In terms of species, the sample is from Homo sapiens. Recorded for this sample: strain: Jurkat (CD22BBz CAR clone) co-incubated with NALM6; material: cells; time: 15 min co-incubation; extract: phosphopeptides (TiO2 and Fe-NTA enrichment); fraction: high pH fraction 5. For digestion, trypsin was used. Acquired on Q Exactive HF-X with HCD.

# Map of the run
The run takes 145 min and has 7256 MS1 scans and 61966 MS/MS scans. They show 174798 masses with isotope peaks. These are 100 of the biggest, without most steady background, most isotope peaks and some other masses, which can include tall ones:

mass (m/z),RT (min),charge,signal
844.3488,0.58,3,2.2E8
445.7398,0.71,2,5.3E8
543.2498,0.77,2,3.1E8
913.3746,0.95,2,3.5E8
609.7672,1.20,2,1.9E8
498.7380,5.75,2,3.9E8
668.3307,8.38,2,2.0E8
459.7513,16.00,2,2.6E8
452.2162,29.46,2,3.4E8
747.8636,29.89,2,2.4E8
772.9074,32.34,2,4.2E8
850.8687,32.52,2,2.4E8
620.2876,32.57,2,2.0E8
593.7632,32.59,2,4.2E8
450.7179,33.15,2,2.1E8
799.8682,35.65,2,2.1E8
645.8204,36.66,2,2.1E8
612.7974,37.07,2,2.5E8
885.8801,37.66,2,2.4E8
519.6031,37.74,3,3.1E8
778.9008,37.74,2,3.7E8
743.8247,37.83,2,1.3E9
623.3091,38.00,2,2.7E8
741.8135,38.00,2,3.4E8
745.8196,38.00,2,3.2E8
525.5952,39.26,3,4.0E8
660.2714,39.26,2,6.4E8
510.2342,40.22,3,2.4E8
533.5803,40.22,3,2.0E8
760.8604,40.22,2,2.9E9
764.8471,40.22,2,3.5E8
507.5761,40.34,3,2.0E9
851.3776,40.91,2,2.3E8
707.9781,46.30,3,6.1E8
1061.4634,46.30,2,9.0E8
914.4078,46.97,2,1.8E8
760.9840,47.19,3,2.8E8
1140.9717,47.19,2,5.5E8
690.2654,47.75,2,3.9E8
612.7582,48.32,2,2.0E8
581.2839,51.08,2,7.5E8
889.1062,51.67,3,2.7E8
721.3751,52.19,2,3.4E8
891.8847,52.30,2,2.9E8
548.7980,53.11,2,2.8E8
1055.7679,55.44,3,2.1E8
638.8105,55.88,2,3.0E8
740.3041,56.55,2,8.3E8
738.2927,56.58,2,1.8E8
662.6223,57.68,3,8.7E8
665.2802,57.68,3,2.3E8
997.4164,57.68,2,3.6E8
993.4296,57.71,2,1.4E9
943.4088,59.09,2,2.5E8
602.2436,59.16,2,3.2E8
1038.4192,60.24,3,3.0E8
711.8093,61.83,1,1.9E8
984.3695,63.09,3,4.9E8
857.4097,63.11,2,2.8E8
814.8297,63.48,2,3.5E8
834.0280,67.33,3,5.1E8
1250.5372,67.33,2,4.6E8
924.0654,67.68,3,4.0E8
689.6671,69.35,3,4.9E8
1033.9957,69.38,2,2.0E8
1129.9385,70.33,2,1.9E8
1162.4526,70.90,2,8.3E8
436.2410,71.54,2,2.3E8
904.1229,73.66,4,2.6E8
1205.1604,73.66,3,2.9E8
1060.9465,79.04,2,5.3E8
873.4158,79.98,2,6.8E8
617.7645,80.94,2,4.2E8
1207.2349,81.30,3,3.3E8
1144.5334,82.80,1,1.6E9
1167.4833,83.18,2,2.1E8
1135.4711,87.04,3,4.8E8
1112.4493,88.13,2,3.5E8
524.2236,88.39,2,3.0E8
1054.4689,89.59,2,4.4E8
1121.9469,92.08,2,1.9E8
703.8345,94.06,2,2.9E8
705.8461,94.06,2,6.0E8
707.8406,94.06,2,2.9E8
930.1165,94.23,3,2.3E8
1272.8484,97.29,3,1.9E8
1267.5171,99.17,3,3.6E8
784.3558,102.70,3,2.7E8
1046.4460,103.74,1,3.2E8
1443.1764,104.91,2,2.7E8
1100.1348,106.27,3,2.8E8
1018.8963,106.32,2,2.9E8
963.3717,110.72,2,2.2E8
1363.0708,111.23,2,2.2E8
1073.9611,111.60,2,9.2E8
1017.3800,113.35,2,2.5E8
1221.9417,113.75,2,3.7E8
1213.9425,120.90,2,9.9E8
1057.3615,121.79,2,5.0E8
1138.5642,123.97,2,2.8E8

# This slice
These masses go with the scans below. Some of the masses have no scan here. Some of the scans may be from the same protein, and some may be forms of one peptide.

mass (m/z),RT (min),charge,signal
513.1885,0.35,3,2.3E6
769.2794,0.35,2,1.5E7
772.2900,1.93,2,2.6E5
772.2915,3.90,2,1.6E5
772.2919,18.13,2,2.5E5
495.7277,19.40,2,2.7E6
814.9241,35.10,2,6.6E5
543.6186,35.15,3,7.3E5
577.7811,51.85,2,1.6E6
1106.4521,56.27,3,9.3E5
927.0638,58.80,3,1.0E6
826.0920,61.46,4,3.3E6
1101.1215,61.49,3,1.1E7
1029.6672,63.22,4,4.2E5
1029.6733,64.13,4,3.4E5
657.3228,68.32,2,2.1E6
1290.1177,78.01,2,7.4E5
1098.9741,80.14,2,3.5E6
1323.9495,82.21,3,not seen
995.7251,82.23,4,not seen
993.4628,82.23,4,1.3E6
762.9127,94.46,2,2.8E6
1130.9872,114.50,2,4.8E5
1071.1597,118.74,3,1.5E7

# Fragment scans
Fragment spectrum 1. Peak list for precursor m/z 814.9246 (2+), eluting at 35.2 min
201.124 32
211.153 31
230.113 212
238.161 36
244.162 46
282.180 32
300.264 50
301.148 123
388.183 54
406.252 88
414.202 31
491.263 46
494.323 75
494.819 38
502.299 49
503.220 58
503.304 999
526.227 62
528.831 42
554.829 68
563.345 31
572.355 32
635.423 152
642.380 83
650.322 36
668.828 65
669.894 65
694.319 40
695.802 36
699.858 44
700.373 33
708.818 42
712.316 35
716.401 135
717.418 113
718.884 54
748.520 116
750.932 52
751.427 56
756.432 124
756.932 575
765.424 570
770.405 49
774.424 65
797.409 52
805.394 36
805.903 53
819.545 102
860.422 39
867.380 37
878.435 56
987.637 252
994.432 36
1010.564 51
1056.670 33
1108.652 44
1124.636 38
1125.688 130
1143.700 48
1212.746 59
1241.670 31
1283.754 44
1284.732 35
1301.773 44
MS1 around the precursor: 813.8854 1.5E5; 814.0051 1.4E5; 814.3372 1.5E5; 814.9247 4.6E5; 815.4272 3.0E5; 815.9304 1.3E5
Assignment: TQASSS(+79.97)PAALK(+4.03)PPAGR(+6.02) - near certain
Source protein: Bridge-like lipid transfer protein family member 3A (BLTP3A, Q6BDS2)
Identified fragments: 503.30 y5, 987.64 y10, 230.11 b2, 635.42 y6, 301.15 b3, 748.52 y7, 819.55 y8, 406.25 y4, 494.32 y10++, 388.18 b4, 1143.70 y12-H3PO4, 1301.77 y14-H3PO4, 528.83 y11-H3PO4++, 238.16 y2, 994.43 b10, 1056.67 y11-H3PO4, 700.37 y14++, 572.36 y12-H3PO4++, 1241.67 y12

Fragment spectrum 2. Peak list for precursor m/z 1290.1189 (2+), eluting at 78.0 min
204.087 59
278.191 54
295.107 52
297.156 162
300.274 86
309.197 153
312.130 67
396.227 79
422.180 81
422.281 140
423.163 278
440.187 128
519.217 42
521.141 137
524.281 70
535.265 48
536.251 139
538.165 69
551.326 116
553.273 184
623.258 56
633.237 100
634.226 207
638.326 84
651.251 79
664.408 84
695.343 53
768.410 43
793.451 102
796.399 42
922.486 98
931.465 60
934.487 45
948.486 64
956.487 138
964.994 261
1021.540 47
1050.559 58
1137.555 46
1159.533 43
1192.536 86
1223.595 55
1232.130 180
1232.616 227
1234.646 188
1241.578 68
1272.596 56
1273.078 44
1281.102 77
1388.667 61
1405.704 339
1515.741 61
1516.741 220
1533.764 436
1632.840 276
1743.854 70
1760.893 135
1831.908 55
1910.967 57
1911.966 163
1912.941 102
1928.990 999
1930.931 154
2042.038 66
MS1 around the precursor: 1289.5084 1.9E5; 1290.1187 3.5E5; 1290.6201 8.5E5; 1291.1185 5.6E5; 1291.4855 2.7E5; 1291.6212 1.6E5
Assignment: QNS(+79.97)QLPAQVQNGPSQEELEIQR(+6.02) - near certain
Source protein: Protein enabled homolog (ENAH, Q8N8S7)
Identified fragments: 1928.99 y17, 1533.76 y13, 1405.70 y12, 1632.84 y14, 964.99 y17++, 1516.74 y13-NH3, 634.23 b5-NH3, 1234.65 y10, 553.27 b5-H3PO4, 1911.97 y17-NH3, 297.16 PAQ internal, 1930.93 b18-H3PO4, 309.20 y2, 422.28 y3, 956.49 y17-NH3++, 521.14 b4-NH3, 1760.89 y15, 440.19 b4-H3PO4, 551.33 y4, 793.45 y6, 633.24 b5-H2O, 922.49 y7, 664.41 y5, 638.33 PAQVQN internal, 396.23 PAQV internal, 651.25 b5, 1281.10 parent-H2O++, 1743.85 y15-NH3, 524.28 PAQVQ internal, 538.17 b4, 312.13 b3-H3PO4, 2042.04 y18, 948.49 b9-H3PO4, 1388.67 y12-NH3, 1515.74 y13-H2O, 1050.56 y8, 1910.97 y17-H2O, 623.26 a5, 1831.91 y16, 1021.54 y18++

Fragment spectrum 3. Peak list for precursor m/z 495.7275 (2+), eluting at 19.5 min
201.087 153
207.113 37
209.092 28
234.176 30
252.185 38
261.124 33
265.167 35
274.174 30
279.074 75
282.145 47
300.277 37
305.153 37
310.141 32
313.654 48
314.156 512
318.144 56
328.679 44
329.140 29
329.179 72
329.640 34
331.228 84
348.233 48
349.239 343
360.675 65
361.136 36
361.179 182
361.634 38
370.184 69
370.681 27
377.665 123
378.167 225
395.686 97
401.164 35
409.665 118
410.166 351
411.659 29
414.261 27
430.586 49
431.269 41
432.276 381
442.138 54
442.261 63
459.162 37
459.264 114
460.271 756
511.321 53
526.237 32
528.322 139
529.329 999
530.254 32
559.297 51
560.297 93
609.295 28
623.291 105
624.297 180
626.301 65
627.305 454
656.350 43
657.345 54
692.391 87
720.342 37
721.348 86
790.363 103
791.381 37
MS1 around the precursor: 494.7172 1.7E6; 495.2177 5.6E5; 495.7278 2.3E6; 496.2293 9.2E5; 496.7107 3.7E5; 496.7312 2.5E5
Assignment: EAYPT(+79.97)PTK(+4.03) - near certain
Source protein: Oxysterol-binding protein-related protein 8 (OSBPL8, Q9BZF1)
Identified fragments: 529.33 y5-H3PO4, 314.16 y5++, 627.31 y5, 432.28 y4-H3PO4, 349.24 y3, 201.09 b2, 790.36 y6, 395.69 y6++, 692.39 y6-H3PO4, 331.23 y3-H2O, 279.07 PT(+79.97) internal, 442.14 YPT(+79.97) internal, 252.19 y2, 305.15 y5-H2O++, 265.17 y5-H3PO4++, 261.12 YP internal, 530.25 y4, 234.18 y2-H2O, 609.30 y5-H2O

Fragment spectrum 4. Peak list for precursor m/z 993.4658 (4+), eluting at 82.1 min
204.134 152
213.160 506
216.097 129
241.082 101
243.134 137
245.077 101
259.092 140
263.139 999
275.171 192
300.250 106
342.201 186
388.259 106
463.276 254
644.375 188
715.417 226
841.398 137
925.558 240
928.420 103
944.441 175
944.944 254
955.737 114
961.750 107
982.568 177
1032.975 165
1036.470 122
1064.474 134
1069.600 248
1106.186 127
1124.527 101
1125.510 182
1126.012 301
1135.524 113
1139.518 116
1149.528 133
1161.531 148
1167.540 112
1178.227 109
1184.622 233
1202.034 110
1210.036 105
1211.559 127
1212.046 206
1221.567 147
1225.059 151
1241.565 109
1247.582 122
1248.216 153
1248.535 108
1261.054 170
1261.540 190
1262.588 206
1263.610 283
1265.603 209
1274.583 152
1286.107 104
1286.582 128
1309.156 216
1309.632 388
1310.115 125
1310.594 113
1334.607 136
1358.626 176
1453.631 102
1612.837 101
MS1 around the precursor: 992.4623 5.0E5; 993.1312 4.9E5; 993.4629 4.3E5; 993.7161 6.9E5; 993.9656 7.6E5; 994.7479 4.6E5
Assignment: VLEESSIENQDVS(+79.97)QERPHSN(+0.98)GELQDSGPLAQQLAGK - toss-up; or VLEESS(+79.97)IENQDVSQERPHSNGELQDSGPLAQQLAGK with an M+1 precursor - long shot; or VLEESSIENQDVSQERPHS(+79.97)NGELQDSGPLAQQLAGK with an M+1 precursor - long shot; or VLEESSIENQDVS(+79.97)QERPHSNGELQDSGPLAQQLAGK with an M+1 precursor - long shot
Source protein: Bridge-like lipid transfer protein family member 3A (BLTP3A, Q6BDS2), if the peptide is right
Identified fragments (first sequence): 213.16 b2, 463.28 y9++, 1069.60 y11, 925.56 y9, 1184.62 y12, 715.42 y7, 1265.60 y24-H3PO4++, 275.17 y3, 644.38 y6, 342.20 b3, 982.57 y10, 204.13 y2, 1167.54 y32+++, 388.26 y4

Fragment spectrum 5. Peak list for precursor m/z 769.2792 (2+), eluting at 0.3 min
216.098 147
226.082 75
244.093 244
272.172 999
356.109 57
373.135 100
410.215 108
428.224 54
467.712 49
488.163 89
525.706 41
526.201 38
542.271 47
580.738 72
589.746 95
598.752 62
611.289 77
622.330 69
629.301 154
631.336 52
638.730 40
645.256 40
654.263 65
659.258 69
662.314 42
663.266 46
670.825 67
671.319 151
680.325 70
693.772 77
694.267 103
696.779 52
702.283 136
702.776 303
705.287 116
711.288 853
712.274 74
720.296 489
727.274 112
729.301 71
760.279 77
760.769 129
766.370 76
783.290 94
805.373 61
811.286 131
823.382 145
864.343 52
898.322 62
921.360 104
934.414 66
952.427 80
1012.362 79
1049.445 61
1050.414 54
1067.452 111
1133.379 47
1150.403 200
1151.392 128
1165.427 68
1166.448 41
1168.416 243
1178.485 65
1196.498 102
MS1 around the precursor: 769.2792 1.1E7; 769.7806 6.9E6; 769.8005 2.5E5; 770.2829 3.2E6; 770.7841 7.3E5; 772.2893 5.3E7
Assignment: NEEDEGHSNSS(+79.97)PR - very likely
Source protein: Heterogeneous nuclear ribonucleoprotein D0 (HNRNPD, Q14103)
Identified fragments: 272.17 y2, 720.30 parent-H3PO4++, 244.09 b2, 1168.42 b11-H3PO4, 629.30 y6-H3PO4, 216.10 a2, 823.38 y8-H3PO4, 811.29 b7, 760.77 parent-NH3++, 727.27 y6, 1067.45 y10-H3PO4, 921.36 y8, 1196.50 y11-H3PO4, 373.14 b3, 783.29 a7, 488.16 b4, 952.43 y9-H3PO4, 1012.36 b9, 760.28 parent-H2O++, 766.37 y7-H3PO4, 226.08 b2-H2O, 1165.43 y10, 598.75 y11-H3PO4++, 898.32 b8, 356.11 b3-NH3, 1050.41 y9, 428.22 y4-H3PO4, 864.34 y7, 542.27 y5-H3PO4, 663.27 y12-H3PO4++, 525.71 y9++, 638.73 y11-H2O++, 526.20 y4

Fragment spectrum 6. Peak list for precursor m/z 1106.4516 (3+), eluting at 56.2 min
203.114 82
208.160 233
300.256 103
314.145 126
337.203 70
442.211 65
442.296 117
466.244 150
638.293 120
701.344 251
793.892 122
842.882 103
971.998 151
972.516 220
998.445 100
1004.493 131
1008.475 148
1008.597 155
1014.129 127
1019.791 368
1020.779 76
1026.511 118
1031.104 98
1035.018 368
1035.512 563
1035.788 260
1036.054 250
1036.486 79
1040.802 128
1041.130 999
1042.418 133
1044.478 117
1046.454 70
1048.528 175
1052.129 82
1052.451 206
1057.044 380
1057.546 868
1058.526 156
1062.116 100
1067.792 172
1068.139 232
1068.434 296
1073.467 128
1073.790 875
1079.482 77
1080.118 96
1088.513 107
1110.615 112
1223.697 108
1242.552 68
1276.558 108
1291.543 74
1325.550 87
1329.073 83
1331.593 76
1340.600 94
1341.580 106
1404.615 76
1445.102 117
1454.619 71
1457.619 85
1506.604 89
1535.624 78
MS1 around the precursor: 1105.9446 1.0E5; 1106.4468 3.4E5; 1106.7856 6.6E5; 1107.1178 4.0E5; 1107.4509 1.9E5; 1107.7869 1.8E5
Assignment: GAGQQQSQEM(+15.99)MEVDR(+6.02)R(+6.02)VES(+79.97)EES(+79.97)GDEEGK(+4.03) - toss-up; or GAGQQQSQEMM(+15.99)EVDR(+6.02)R(+6.02)VES(+79.97)EES(+79.97)GDEEGK(+4.03) - toss-up
The site of the modification is ambiguous.
Source protein: Protein phosphatase 1 regulatory subunit 7 (PPP1R7, Q15435)
Identified fragments (first sequence): 1073.79 parent-H3PO4+++, 208.16 y2, 466.24 y4, 314.15 b4, 638.29 y6, 1044.48 b18++, 842.88 y14-H3PO4++, 1506.60 b26-H3PO4++, 1325.55 y22-H3PO4++, 1535.62 b14, 1291.54 b22-H3PO4++, 337.20 y3, 442.21 b5

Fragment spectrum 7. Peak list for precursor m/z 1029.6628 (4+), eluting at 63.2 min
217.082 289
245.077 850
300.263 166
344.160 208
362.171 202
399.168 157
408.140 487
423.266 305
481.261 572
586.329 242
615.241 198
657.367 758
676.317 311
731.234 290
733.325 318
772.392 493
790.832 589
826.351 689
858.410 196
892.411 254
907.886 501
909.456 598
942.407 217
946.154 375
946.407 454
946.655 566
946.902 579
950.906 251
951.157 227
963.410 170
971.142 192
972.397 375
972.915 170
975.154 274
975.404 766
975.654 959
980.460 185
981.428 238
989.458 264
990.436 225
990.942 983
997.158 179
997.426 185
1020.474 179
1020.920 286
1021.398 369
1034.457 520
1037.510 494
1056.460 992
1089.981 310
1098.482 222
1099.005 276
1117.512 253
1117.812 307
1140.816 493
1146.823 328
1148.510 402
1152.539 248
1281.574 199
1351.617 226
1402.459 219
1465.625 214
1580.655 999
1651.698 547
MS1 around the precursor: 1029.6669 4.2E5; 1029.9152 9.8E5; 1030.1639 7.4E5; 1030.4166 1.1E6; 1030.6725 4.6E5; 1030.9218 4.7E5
Assignment: MS(+79.97)PTYSSDPESSDYGHVQSPPSC(+57.02)TSPHQMYVDHYR(+6.02) - toss-up; or MSPTYSS(+79.97)DPESSDYGHVQSPPSC(+57.02)TSPHQMYVDHYR(+6.02) - long shot; or MSPTYSSDPESSDY(+79.97)GHVQSPPSC(+57.02)TSPHQMYVDHYR(+6.02) - long shot; or MSPTYSSDPESS(+79.97)DYGHVQSPPSC(+57.02)TSPHQMYVDHYR(+6.02) - long shot
The site of the modification is ambiguous.
Source protein: Elongin-A (ELOA, Q14241), if the peptide is right
Identified fragments (first sequence): 1580.66 b29-H3PO4++, 1056.46 y27+++, 990.94 y16++, 481.26 y3, 1034.46 y17++, 676.32 y10++, 1089.98 y18-NH3++, 989.46 y7, 1117.51 y8, 1351.62 y10, 1098.48 y18++, 942.41 y15++, 344.16 PTY-H2O internal, 362.17 PTY internal, 858.41 y6, 399.17 b4-H3PO4

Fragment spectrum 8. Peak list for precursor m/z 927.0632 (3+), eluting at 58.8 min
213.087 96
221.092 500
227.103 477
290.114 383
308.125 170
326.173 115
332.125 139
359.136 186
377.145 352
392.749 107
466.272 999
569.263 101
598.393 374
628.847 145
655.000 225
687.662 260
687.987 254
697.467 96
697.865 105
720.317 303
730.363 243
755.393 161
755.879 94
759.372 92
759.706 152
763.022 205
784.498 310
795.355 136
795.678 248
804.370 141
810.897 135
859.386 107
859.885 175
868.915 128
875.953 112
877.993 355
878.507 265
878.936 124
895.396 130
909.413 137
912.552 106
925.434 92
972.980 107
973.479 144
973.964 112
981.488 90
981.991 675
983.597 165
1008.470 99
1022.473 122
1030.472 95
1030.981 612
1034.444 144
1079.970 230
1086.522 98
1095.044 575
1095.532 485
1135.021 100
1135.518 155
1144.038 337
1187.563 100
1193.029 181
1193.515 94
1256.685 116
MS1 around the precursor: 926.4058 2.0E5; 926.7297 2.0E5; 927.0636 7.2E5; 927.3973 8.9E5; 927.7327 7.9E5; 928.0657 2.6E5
Assignment: GYSSPEPDIQDS(+79.97)S(+79.97)GSEAQSVK(+4.03)PSTR(+6.02) - very likely
Source protein: Oxysterol-binding protein-related protein 8 (OSBPL8, Q9BZF1)
Identified fragments: 466.27 y4, 1030.98 y19-H3PO4++, 221.09 b2, 290.11 b3-H2O, 598.39 y5, 377.15 b4-H2O, 1144.04 y21-H3PO4++, 784.50 y7, 1079.97 y19++, 1193.03 y21++, 308.13 b3, 983.60 y9, 628.85 y12++, 804.37 y15-H3PO4++, 1256.69 y12, 326.17 PDI internal, 392.75 y7++, 912.55 y8, 697.47 y6

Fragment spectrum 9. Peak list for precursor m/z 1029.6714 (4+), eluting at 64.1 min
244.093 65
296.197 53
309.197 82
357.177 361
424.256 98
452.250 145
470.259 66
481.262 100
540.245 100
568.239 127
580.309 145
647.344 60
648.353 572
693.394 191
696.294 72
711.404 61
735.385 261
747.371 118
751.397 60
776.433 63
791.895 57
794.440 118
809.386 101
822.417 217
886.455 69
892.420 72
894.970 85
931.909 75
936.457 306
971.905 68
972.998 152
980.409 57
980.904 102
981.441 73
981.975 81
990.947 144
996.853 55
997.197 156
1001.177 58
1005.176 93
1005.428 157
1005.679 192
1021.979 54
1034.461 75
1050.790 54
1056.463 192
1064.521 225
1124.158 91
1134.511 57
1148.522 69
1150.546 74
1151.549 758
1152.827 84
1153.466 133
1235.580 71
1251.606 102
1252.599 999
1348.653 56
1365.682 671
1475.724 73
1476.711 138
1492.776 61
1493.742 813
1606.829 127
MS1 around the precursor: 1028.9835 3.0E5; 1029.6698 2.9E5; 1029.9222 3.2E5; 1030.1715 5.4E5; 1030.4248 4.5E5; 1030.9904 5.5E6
Assignment: MS(+79.97)PTYSSDPESSDYGHVQSPPSC(+57.02)TSPHQMYVDHYR(+6.02) - long shot; or MSPTY(+79.97)SSDPESSDYGHVQSPPSC(+57.02)TSPHQMYVDHYR(+6.02) - long shot; or MSPTYSSDPESSDY(+79.97)GHVQSPPSC(+57.02)TSPHQMYVDHYR(+6.02) - long shot
The site of the modification is ambiguous.
Source protein: Elongin-A (ELOA, Q14241), if the peptide is right
Identified fragments (first sequence): 1005.68 parent-H3PO4++++ 13C2, 1056.46 y27+++, 1005.43 parent-H3PO4++++ 13C, 990.95 y16++, 481.26 y3, 1005.18 parent-H3PO4++++, 1152.83 y30+++, 1034.46 y17++

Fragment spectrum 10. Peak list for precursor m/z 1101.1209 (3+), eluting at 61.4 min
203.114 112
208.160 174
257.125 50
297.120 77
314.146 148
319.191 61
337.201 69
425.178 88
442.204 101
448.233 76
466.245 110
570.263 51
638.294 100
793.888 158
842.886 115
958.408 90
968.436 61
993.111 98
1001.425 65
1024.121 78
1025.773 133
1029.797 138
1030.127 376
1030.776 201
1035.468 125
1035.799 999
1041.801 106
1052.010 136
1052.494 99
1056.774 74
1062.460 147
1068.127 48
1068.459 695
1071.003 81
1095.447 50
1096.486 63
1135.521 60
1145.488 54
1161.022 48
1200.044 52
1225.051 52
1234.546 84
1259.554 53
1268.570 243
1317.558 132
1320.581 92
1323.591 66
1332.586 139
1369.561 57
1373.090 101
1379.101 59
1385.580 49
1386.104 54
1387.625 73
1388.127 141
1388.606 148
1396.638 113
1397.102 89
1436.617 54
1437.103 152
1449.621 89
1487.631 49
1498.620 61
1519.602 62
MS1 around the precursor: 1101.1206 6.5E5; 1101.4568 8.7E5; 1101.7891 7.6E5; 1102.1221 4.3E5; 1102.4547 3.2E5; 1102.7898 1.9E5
Assignment: GAGQQQSQEMMEVDR(+6.02)R(+6.02)VES(+79.97)EES(+79.97)GDEEGK(+4.03) - very likely
Source protein: Protein phosphatase 1 regulatory subunit 7 (PPP1R7, Q15435)
Identified fragments: 1068.46 parent-H3PO4+++, 208.16 y2, 314.15 b4, 1317.56 y22-H3PO4++, 842.89 y14-H3PO4++, 466.25 y4, 442.20 b5, 638.29 y6, 425.18 b5-NH3, 1071.00 b19-H3PO4++, 297.12 b4-NH3, 448.23 y4-H2O, 337.20 y3, 1519.60 b14, 319.19 y3-H2O, 1498.62 b26-H3PO4++, 1135.52 b20-H3PO4++, 1369.56 b24-H3PO4++, 1145.49 y19-H3PO4++, 1200.04 b21-H3PO4++, 570.26 b6, 257.13 AGQ internal, 1095.45 parent-NH3+++

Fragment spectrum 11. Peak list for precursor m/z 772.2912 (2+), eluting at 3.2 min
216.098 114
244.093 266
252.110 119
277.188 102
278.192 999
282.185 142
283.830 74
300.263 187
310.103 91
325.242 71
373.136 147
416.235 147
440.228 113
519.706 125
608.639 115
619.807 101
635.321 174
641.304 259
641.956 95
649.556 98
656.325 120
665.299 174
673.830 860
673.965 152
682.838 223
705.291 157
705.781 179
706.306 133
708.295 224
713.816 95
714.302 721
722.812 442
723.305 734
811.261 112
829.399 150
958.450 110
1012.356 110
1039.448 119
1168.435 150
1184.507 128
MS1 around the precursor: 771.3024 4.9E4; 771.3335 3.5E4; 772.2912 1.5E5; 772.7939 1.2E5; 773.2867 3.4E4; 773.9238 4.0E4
Against scan 5, this peptide measures about 6.02 Da heavier. Shared peaks include that scan's b2, b3 and b9. Moved by the same mass: scan 5's y2 to 278.19.
Assignment: NEEDEGHSNSS(+79.97)PR(+6.02) - very likely
Source protein: Heterogeneous nuclear ribonucleoprotein D0 (HNRNPD, Q14103)
Identified fragments: 278.19 y2, 723.31 parent-H3PO4++, 244.09 b2, 635.32 y6-H3PO4, 829.40 y8-H3PO4, 1168.44 b11-H3PO4, 373.14 b3, 519.71 y9-H2O++, 216.10 a2, 1012.36 b9, 958.45 y9-H3PO4

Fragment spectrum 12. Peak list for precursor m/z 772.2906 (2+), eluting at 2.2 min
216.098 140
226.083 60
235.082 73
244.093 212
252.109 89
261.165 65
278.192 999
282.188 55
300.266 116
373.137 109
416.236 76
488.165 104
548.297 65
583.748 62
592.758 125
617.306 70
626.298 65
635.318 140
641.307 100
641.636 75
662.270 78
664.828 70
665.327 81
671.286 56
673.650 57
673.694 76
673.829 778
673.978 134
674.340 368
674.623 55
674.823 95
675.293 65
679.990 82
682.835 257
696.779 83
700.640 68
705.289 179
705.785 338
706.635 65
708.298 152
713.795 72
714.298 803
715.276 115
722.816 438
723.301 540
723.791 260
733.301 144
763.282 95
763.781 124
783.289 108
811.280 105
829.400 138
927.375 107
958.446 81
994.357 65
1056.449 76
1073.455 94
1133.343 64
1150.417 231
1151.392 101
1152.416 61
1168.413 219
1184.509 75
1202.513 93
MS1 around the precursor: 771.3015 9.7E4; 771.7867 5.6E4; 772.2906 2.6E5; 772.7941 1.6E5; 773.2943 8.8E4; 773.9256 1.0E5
The same precursor as scan 11. The peaks in common include that scan's b2, b3 and y2.
Assignment: NEEDEGHSNSS(+79.97)PR(+6.02) - very likely
Source protein: Heterogeneous nuclear ribonucleoprotein D0 (HNRNPD, Q14103)
Identified fragments: 278.19 y2, 723.30 parent-H3PO4++, 1168.41 b11-H3PO4, 244.09 b2, 733.30 y6, 216.10 a2, 635.32 y6-H3PO4, 829.40 y8-H3PO4, 763.78 parent-NH3++, 715.28 y12++, 373.14 b3, 783.29 a7, 927.38 y8, 811.28 b7, 488.17 b4, 763.28 parent-H2O++, 1073.46 y10-H3PO4, 1202.51 y11-H3PO4, 958.45 y9-H3PO4, 548.30 y5-H3PO4, 994.36 b9-H2O, 261.17 y2-NH3, 226.08 b2-H2O

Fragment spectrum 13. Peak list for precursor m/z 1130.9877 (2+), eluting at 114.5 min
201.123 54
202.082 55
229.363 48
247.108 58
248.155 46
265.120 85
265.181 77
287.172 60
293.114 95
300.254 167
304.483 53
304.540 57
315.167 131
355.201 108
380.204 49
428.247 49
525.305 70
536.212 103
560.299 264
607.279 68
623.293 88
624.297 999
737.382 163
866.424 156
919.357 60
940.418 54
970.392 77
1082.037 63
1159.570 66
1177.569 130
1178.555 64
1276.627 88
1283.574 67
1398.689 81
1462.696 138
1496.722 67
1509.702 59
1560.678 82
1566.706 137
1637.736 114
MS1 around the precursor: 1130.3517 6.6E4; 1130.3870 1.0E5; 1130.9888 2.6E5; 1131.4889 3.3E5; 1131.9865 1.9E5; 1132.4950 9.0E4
Assignment: EYFGGFGEVES(+79.97)IELPM(+15.99)DNK(+4.03) - near certain
Source protein: Heterogeneous nuclear ribonucleoprotein D0 (HNRNPD, Q14103)
Identified fragments: 624.30 y5, 560.30 y5-CH4SO, 737.38 y6, 866.42 y7, 1462.70 y13-H3PO4, 1177.57 y10-H3PO4, 536.21 b5-H2O, 293.11 b2, 265.12 a2, 1560.68 y13, 265.18 y2, 380.20 y3, 248.16 y2-NH3

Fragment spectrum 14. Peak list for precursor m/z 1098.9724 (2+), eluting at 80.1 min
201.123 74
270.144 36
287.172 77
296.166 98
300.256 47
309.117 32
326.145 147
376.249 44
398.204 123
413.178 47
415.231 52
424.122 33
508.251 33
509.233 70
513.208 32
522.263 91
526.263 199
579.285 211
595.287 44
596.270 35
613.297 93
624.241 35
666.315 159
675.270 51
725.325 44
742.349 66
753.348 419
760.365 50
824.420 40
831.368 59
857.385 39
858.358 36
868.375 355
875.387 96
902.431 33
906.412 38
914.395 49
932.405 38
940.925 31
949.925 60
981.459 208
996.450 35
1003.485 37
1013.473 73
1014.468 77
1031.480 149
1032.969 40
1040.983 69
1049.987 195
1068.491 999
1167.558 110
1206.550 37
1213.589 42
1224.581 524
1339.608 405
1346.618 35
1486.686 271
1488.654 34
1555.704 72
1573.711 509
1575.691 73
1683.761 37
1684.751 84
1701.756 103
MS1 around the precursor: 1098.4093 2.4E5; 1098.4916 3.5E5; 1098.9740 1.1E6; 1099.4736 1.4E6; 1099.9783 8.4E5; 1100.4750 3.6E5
Assignment: TVS(+79.97)QQSFDGVSLDSSGPEDR(+6.02) - near certain
Source protein: Bridge-like lipid transfer protein family member 3A (BLTP3A, Q6BDS2)
Identified fragments: 1068.49 y10, 1224.58 y12, 1573.71 y15, 753.35 y7, 1339.61 y13, 868.38 y8, 1486.69 y14, 579.29 y5, 981.46 y9, 526.26 b5-H3PO4, 1049.99 parent-H3PO4++, 666.32 y6, 1031.48 b10-H3PO4, 398.20 b4-H3PO4, 1167.56 y11, 1701.76 y16, 296.17 y2, 875.39 b8-H3PO4, 613.30 b6-H3PO4, 522.26 y4, 1684.75 y16-NH3, 201.12 b2, 1555.70 y15-H2O, 949.93 y18-H3PO4++, 760.37 b7-H3PO4, 932.41 b9-H3PO4, 906.41 y17-H2O++, 1683.76 y16-H2O, 270.14 b3-H3PO4, 624.24 b5, 1346.62 b13-H3PO4, 424.12 S(+79.97)QQ internal

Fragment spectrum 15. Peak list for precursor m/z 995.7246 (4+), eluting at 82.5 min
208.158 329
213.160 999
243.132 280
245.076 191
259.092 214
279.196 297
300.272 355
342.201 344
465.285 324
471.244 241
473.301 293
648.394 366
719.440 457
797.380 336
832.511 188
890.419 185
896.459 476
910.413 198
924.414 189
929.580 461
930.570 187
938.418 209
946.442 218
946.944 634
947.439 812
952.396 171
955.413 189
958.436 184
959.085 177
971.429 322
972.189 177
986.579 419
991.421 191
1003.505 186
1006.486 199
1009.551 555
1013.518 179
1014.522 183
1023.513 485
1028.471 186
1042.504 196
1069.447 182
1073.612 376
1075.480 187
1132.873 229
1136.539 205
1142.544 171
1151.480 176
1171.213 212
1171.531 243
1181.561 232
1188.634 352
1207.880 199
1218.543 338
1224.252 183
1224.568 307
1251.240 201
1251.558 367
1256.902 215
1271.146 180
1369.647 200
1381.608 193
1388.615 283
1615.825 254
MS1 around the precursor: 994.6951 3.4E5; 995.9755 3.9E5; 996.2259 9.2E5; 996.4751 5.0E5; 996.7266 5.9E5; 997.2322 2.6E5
Assignment: VLEESSIENQDVSQER(+6.02)PHS(+79.97)NGELQDSGPLAQQLAGK(+4.03) - toss-up; or VLEESSIENQDVS(+79.97)QER(+6.02)PHSNGELQDSGPLAQQLAGK(+4.03) - long shot; or VLEESS(+79.97)IENQDVSQER(+6.02)PHSNGELQDSGPLAQQLAGK(+4.03) - long shot; or VLEES(+79.97)SIENQDVSQER(+6.02)PHSNGELQDSGPLAQQLAGK(+4.03) - long shot
The site of the modification is ambiguous.
Source protein: Bridge-like lipid transfer protein family member 3A (BLTP3A, Q6BDS2)
Identified fragments (first sequence): 213.16 b2, 929.58 y9, 719.44 y7, 986.58 y10, 1073.61 y11, 648.39 y6, 1188.63 y12, 342.20 b3, 208.16 y2, 465.29 y9++, 279.20 y3, 471.24 b4, 1042.50 b18++, 832.51 y8

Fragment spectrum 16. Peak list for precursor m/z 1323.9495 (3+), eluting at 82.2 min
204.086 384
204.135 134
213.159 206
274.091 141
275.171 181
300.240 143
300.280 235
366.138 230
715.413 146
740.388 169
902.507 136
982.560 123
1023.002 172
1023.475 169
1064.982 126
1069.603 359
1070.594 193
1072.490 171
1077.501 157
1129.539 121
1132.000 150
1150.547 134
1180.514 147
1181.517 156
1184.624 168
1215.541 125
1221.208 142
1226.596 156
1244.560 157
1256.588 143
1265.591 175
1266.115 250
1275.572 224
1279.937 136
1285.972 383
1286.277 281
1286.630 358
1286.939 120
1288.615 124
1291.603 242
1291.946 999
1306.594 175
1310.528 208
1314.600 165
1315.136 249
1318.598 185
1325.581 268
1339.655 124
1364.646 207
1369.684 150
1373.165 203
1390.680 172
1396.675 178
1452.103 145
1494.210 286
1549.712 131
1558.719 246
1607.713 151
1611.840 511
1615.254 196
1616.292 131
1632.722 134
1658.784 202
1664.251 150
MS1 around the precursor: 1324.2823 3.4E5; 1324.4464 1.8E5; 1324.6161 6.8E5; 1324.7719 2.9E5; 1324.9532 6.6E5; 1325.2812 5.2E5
Assignment: VLEESSIENQDVS(+79.97)QERPHSNGELQDSGPLAQQLAGK - toss-up; or VLEESSIENQDVSQERPHS(+79.97)NGELQDSGPLAQQLAGK - long shot
The site of the modification is ambiguous.
Source protein: Bridge-like lipid transfer protein family member 3A (BLTP3A, Q6BDS2)
Identified fragments (first sequence): 1611.84 y16, 1069.60 y11, 213.16 b2, 275.17 y3, 740.39 b7-H2O, 1184.62 y12, 1244.56 b11, 715.41 y7, 204.14 y2, 982.56 y10, 1129.54 b10

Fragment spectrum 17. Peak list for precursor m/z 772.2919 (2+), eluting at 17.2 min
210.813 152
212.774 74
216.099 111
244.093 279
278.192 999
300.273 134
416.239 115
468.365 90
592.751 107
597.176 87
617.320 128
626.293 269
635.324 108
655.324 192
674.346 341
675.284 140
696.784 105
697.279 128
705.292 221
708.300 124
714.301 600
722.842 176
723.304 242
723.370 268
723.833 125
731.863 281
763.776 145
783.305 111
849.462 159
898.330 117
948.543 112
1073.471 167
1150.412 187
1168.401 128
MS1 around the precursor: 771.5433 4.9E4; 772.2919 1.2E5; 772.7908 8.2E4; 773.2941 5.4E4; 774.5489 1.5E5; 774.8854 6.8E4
Relative to scan 5, the neutral mass is about 6.03 Da heavier. Recurring here: that scan's b2 and b8. Moved by the same mass: scan 5's y2 to 278.19.
Assignment: NEEDEGHSNSS(+79.97)PR(+6.02) - likely
Source protein: Heterogeneous nuclear ribonucleoprotein D0 (HNRNPD, Q14103), if the peptide is right
Identified fragments: 278.19 y2, 244.09 b2, 723.30 parent-H3PO4++, 1073.47 y10-H3PO4, 763.78 parent-NH3++, 1168.40 b11-H3PO4, 898.33 b8, 216.10 a2, 635.32 y6-H3PO4

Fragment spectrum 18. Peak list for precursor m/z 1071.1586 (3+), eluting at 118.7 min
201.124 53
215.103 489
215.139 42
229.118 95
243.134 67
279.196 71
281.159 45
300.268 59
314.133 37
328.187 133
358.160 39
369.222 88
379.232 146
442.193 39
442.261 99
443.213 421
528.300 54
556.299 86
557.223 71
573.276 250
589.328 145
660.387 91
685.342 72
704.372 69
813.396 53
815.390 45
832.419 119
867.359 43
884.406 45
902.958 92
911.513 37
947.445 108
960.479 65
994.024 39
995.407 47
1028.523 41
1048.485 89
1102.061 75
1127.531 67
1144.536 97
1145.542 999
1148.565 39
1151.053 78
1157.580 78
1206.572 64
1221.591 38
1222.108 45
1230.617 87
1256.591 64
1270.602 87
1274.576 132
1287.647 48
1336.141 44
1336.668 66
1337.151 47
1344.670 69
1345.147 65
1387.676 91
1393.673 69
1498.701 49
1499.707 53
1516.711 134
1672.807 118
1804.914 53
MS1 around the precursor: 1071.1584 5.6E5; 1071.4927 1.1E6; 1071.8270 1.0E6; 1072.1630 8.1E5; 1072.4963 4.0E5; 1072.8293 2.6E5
Assignment: DVLDIEQFS(+79.97)T(+79.97)VK(+4.03)GVELEPTDQDFYQK(+4.03) - near certain
Source protein: G protein-coupled receptor kinase 6 (GRK6, P43250)
Identified fragments: 1145.54 y9, 215.10 b2, 443.21 b4, 573.28 y9++, 589.33 y4, 1516.71 y12, 328.19 b3, 1274.58 y10, 832.42 y6, 1672.81 y14, 947.45 y7, 442.26 y3, 229.12 LD internal, 902.96 y15++, 1387.68 y11, 1048.49 y8, 556.30 b5, 1151.05 y19-H3PO4++, 685.34 b6, 279.20 y2, 557.22 PTDQD internal, 1393.67 y23-H3PO4++, 1127.53 y9-H2O, 243.13 IE internal, 960.48 b8, 1256.59 y10-H2O, 528.30 a5, 201.12 LD-CO internal, 1804.91 y15, 813.40 b7, 1499.71 y12-NH3, 1498.70 b13-H3PO4, 815.39 y6-NH3, 1336.14 y22-H3PO4++, 215.14 IE-CO internal, 442.19 PTDQ internal, 358.16 DIE internal, 994.02 y17-H3PO4++, 314.13 PTD internal

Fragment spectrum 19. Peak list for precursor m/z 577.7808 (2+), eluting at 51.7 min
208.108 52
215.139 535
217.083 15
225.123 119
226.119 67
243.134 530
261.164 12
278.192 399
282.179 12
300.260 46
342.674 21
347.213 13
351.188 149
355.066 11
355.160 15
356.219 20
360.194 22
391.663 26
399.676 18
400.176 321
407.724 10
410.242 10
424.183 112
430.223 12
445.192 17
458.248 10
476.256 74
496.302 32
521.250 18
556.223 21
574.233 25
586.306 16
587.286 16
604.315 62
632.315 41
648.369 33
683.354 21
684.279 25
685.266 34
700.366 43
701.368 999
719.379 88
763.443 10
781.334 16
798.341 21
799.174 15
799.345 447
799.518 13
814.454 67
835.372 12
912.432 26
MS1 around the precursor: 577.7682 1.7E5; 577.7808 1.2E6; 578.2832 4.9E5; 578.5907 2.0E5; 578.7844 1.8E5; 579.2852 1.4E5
Assignment: ELIPQES(+79.97)PR(+6.02) - near certain
Source protein: Splicing factor ESS-2 homolog (ESS2, Q96DF8)
Identified fragments: 701.37 y6-H3PO4, 215.14 a2, 243.13 b2, 799.35 y6, 278.19 y2, 400.18 y6++, 351.19 y6-H3PO4++, 225.12 b2-H2O, 476.26 y4-H3PO4, 814.45 y7-H3PO4, 226.12 PQ internal, 604.32 y5-H3PO4, 685.27 y5-NH3, 391.66 y6-NH3++, 912.43 y7, 684.28 y5-H2O, 574.23 y4, 556.22 y4-H2O, 356.22 b3, 445.19 y3, 781.33 y6-H2O, 355.16 PQE internal, 347.21 y3-H3PO4, 261.16 y2-NH3

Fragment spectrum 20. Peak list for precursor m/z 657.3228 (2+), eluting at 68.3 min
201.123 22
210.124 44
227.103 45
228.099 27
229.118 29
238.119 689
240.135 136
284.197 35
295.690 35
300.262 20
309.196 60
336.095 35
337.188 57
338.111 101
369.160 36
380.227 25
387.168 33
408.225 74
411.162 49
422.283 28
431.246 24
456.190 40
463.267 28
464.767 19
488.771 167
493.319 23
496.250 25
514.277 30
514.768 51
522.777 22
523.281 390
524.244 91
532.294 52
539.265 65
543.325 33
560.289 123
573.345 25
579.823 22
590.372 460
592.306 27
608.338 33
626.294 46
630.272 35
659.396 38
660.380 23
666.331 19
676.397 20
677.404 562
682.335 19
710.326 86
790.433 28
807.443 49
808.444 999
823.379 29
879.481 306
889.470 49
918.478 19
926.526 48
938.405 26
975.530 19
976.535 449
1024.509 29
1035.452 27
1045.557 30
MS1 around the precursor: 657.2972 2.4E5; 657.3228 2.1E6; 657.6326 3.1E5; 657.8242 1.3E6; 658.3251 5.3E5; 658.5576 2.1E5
Assignment: GLS(+79.97)PAMSPALQR(+6.02) - near certain
Source protein: Splicing factor ESS-2 homolog (ESS2, Q96DF8)
Identified fragments: 808.44 y7, 677.40 y6, 590.37 y5, 976.54 y9, 523.28 y10-H3PO4++, 879.48 y8, 488.77 y9++, 240.14 b3-H3PO4, 338.11 b3, 408.23 b5-H3PO4, 539.27 b6-H3PO4, 309.20 y2, 337.19 b4-H3PO4, 626.29 b7-H3PO4, 659.40 y6-H2O, 336.10 S(+79.97)PA internal, 608.34 parent-H3PO4++, 387.17 PAMS internal, 1045.56 y10-H3PO4, 790.43 y7-H2O, 422.28 y3, 573.35 y5-NH3, 493.32 y4, 660.38 y6-NH3, 579.82 y11-H3PO4++

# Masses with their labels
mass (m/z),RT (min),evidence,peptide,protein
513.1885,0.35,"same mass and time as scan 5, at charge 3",NEEDEGHSNSS(+79.97)PR,HNRNPD
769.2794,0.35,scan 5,NEEDEGHSNSS(+79.97)PR,HNRNPD
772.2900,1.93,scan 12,NEEDEGHSNSS(+79.97)PR(+6.02),HNRNPD
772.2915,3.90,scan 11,NEEDEGHSNSS(+79.97)PR(+6.02),HNRNPD
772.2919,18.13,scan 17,NEEDEGHSNSS(+79.97)PR(+6.02) (uncertain),"HNRNPD, if the peptide is right"
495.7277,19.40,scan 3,EAYPT(+79.97)PTK(+4.03),OSBPL8
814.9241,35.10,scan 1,TQASSS(+79.97)PAALK(+4.03)PPAGR(+6.02),BLTP3A
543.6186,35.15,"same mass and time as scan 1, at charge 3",TQASSS(+79.97)PAALK(+4.03)PPAGR(+6.02),BLTP3A
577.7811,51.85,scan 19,ELIPQES(+79.97)PR(+6.02),ESS2
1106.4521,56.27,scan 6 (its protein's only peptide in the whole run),GAGQQQSQEM(+15.99)MEVDR(+6.02)R(+6.02)VES(+79.97)EES(+79.97)GDEEGK(+4.03) (site uncertain),PPP1R7 (rests on one peptide)
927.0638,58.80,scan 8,GYSSPEPDIQDS(+79.97)S(+79.97)GSEAQSVK(+4.03)PSTR(+6.02),OSBPL8
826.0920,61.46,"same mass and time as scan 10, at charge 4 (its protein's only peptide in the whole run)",GAGQQQSQEMMEVDR(+6.02)R(+6.02)VES(+79.97)EES(+79.97)GDEEGK(+4.03),PPP1R7 (rests on one peptide)
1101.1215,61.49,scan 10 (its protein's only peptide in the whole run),GAGQQQSQEMMEVDR(+6.02)R(+6.02)VES(+79.97)EES(+79.97)GDEEGK(+4.03),PPP1R7 (rests on one peptide)
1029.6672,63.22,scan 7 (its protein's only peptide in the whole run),MS(+79.97)PTYSSDPESSDYGHVQSPPSC(+57.02)TSPHQMYVDHYR(+6.02) (only a guess),"ELOA, if the peptide is right (rests on one peptide)"
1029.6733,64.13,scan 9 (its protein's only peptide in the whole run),MS(+79.97)PTYSSDPESSDYGHVQSPPSC(+57.02)TSPHQMYVDHYR(+6.02) (only a guess),"ELOA, if the peptide is right (rests on one peptide)"
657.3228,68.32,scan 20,GLS(+79.97)PAMSPALQR(+6.02),ESS2
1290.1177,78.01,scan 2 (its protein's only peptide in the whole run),QNS(+79.97)QLPAQVQNGPSQEELEIQR(+6.02),ENAH (rests on one peptide)
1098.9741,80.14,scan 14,TVS(+79.97)QQSFDGVSLDSSGPEDR(+6.02),BLTP3A
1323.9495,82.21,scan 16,VLEESSIENQDVS(+79.97)QERPHSNGELQDSGPLAQQLAGK (site uncertain),BLTP3A
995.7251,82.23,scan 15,VLEESSIENQDVSQER(+6.02)PHS(+79.97)NGELQDSGPLAQQLAGK(+4.03) (site uncertain),BLTP3A
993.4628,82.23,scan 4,VLEESSIENQDVS(+79.97)QERPHSN(+0.98)GELQDSGPLAQQLAGK (only a guess),"BLTP3A, if the peptide is right"
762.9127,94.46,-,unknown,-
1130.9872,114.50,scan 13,EYFGGFGEVES(+79.97)IELPM(+15.99)DNK(+4.03),HNRNPD
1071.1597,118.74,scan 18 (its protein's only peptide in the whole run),DVLDIEQFS(+79.97)T(+79.97)VK(+4.03)GVELEPTDQDFYQK(+4.03),GRK6 (rests on one peptide)

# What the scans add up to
- Scans 1, 14, 15 and 16: 3 peptides of Bridge-like lipid transfer protein family member 3A (BLTP3A, Q6BDS2). These scans cover residues 932-967, 983-998 and 1101-1120 of its 1440 residues. Scan 4 may belong here too.
- Scans 3 and 8: 2 peptides of Oxysterol-binding protein-related protein 8 (OSBPL8, Q9BZF1). These scans cover residues 50-57 and 796-820 of its 889 residues.
- Scans 5, 11, 12 and 13: 2 peptides of Heterogeneous nuclear ribonucleoprotein D0 (HNRNPD, Q14103). These scans cover residues 73-85 and 200-218 of its 355 residues. Scan 17 may belong here too.
- Scans 19 and 20: 2 peptides of Splicing factor ESS-2 homolog (ESS2, Q96DF8). These scans cover residues 286-294 and 389-400 of its 476 residues.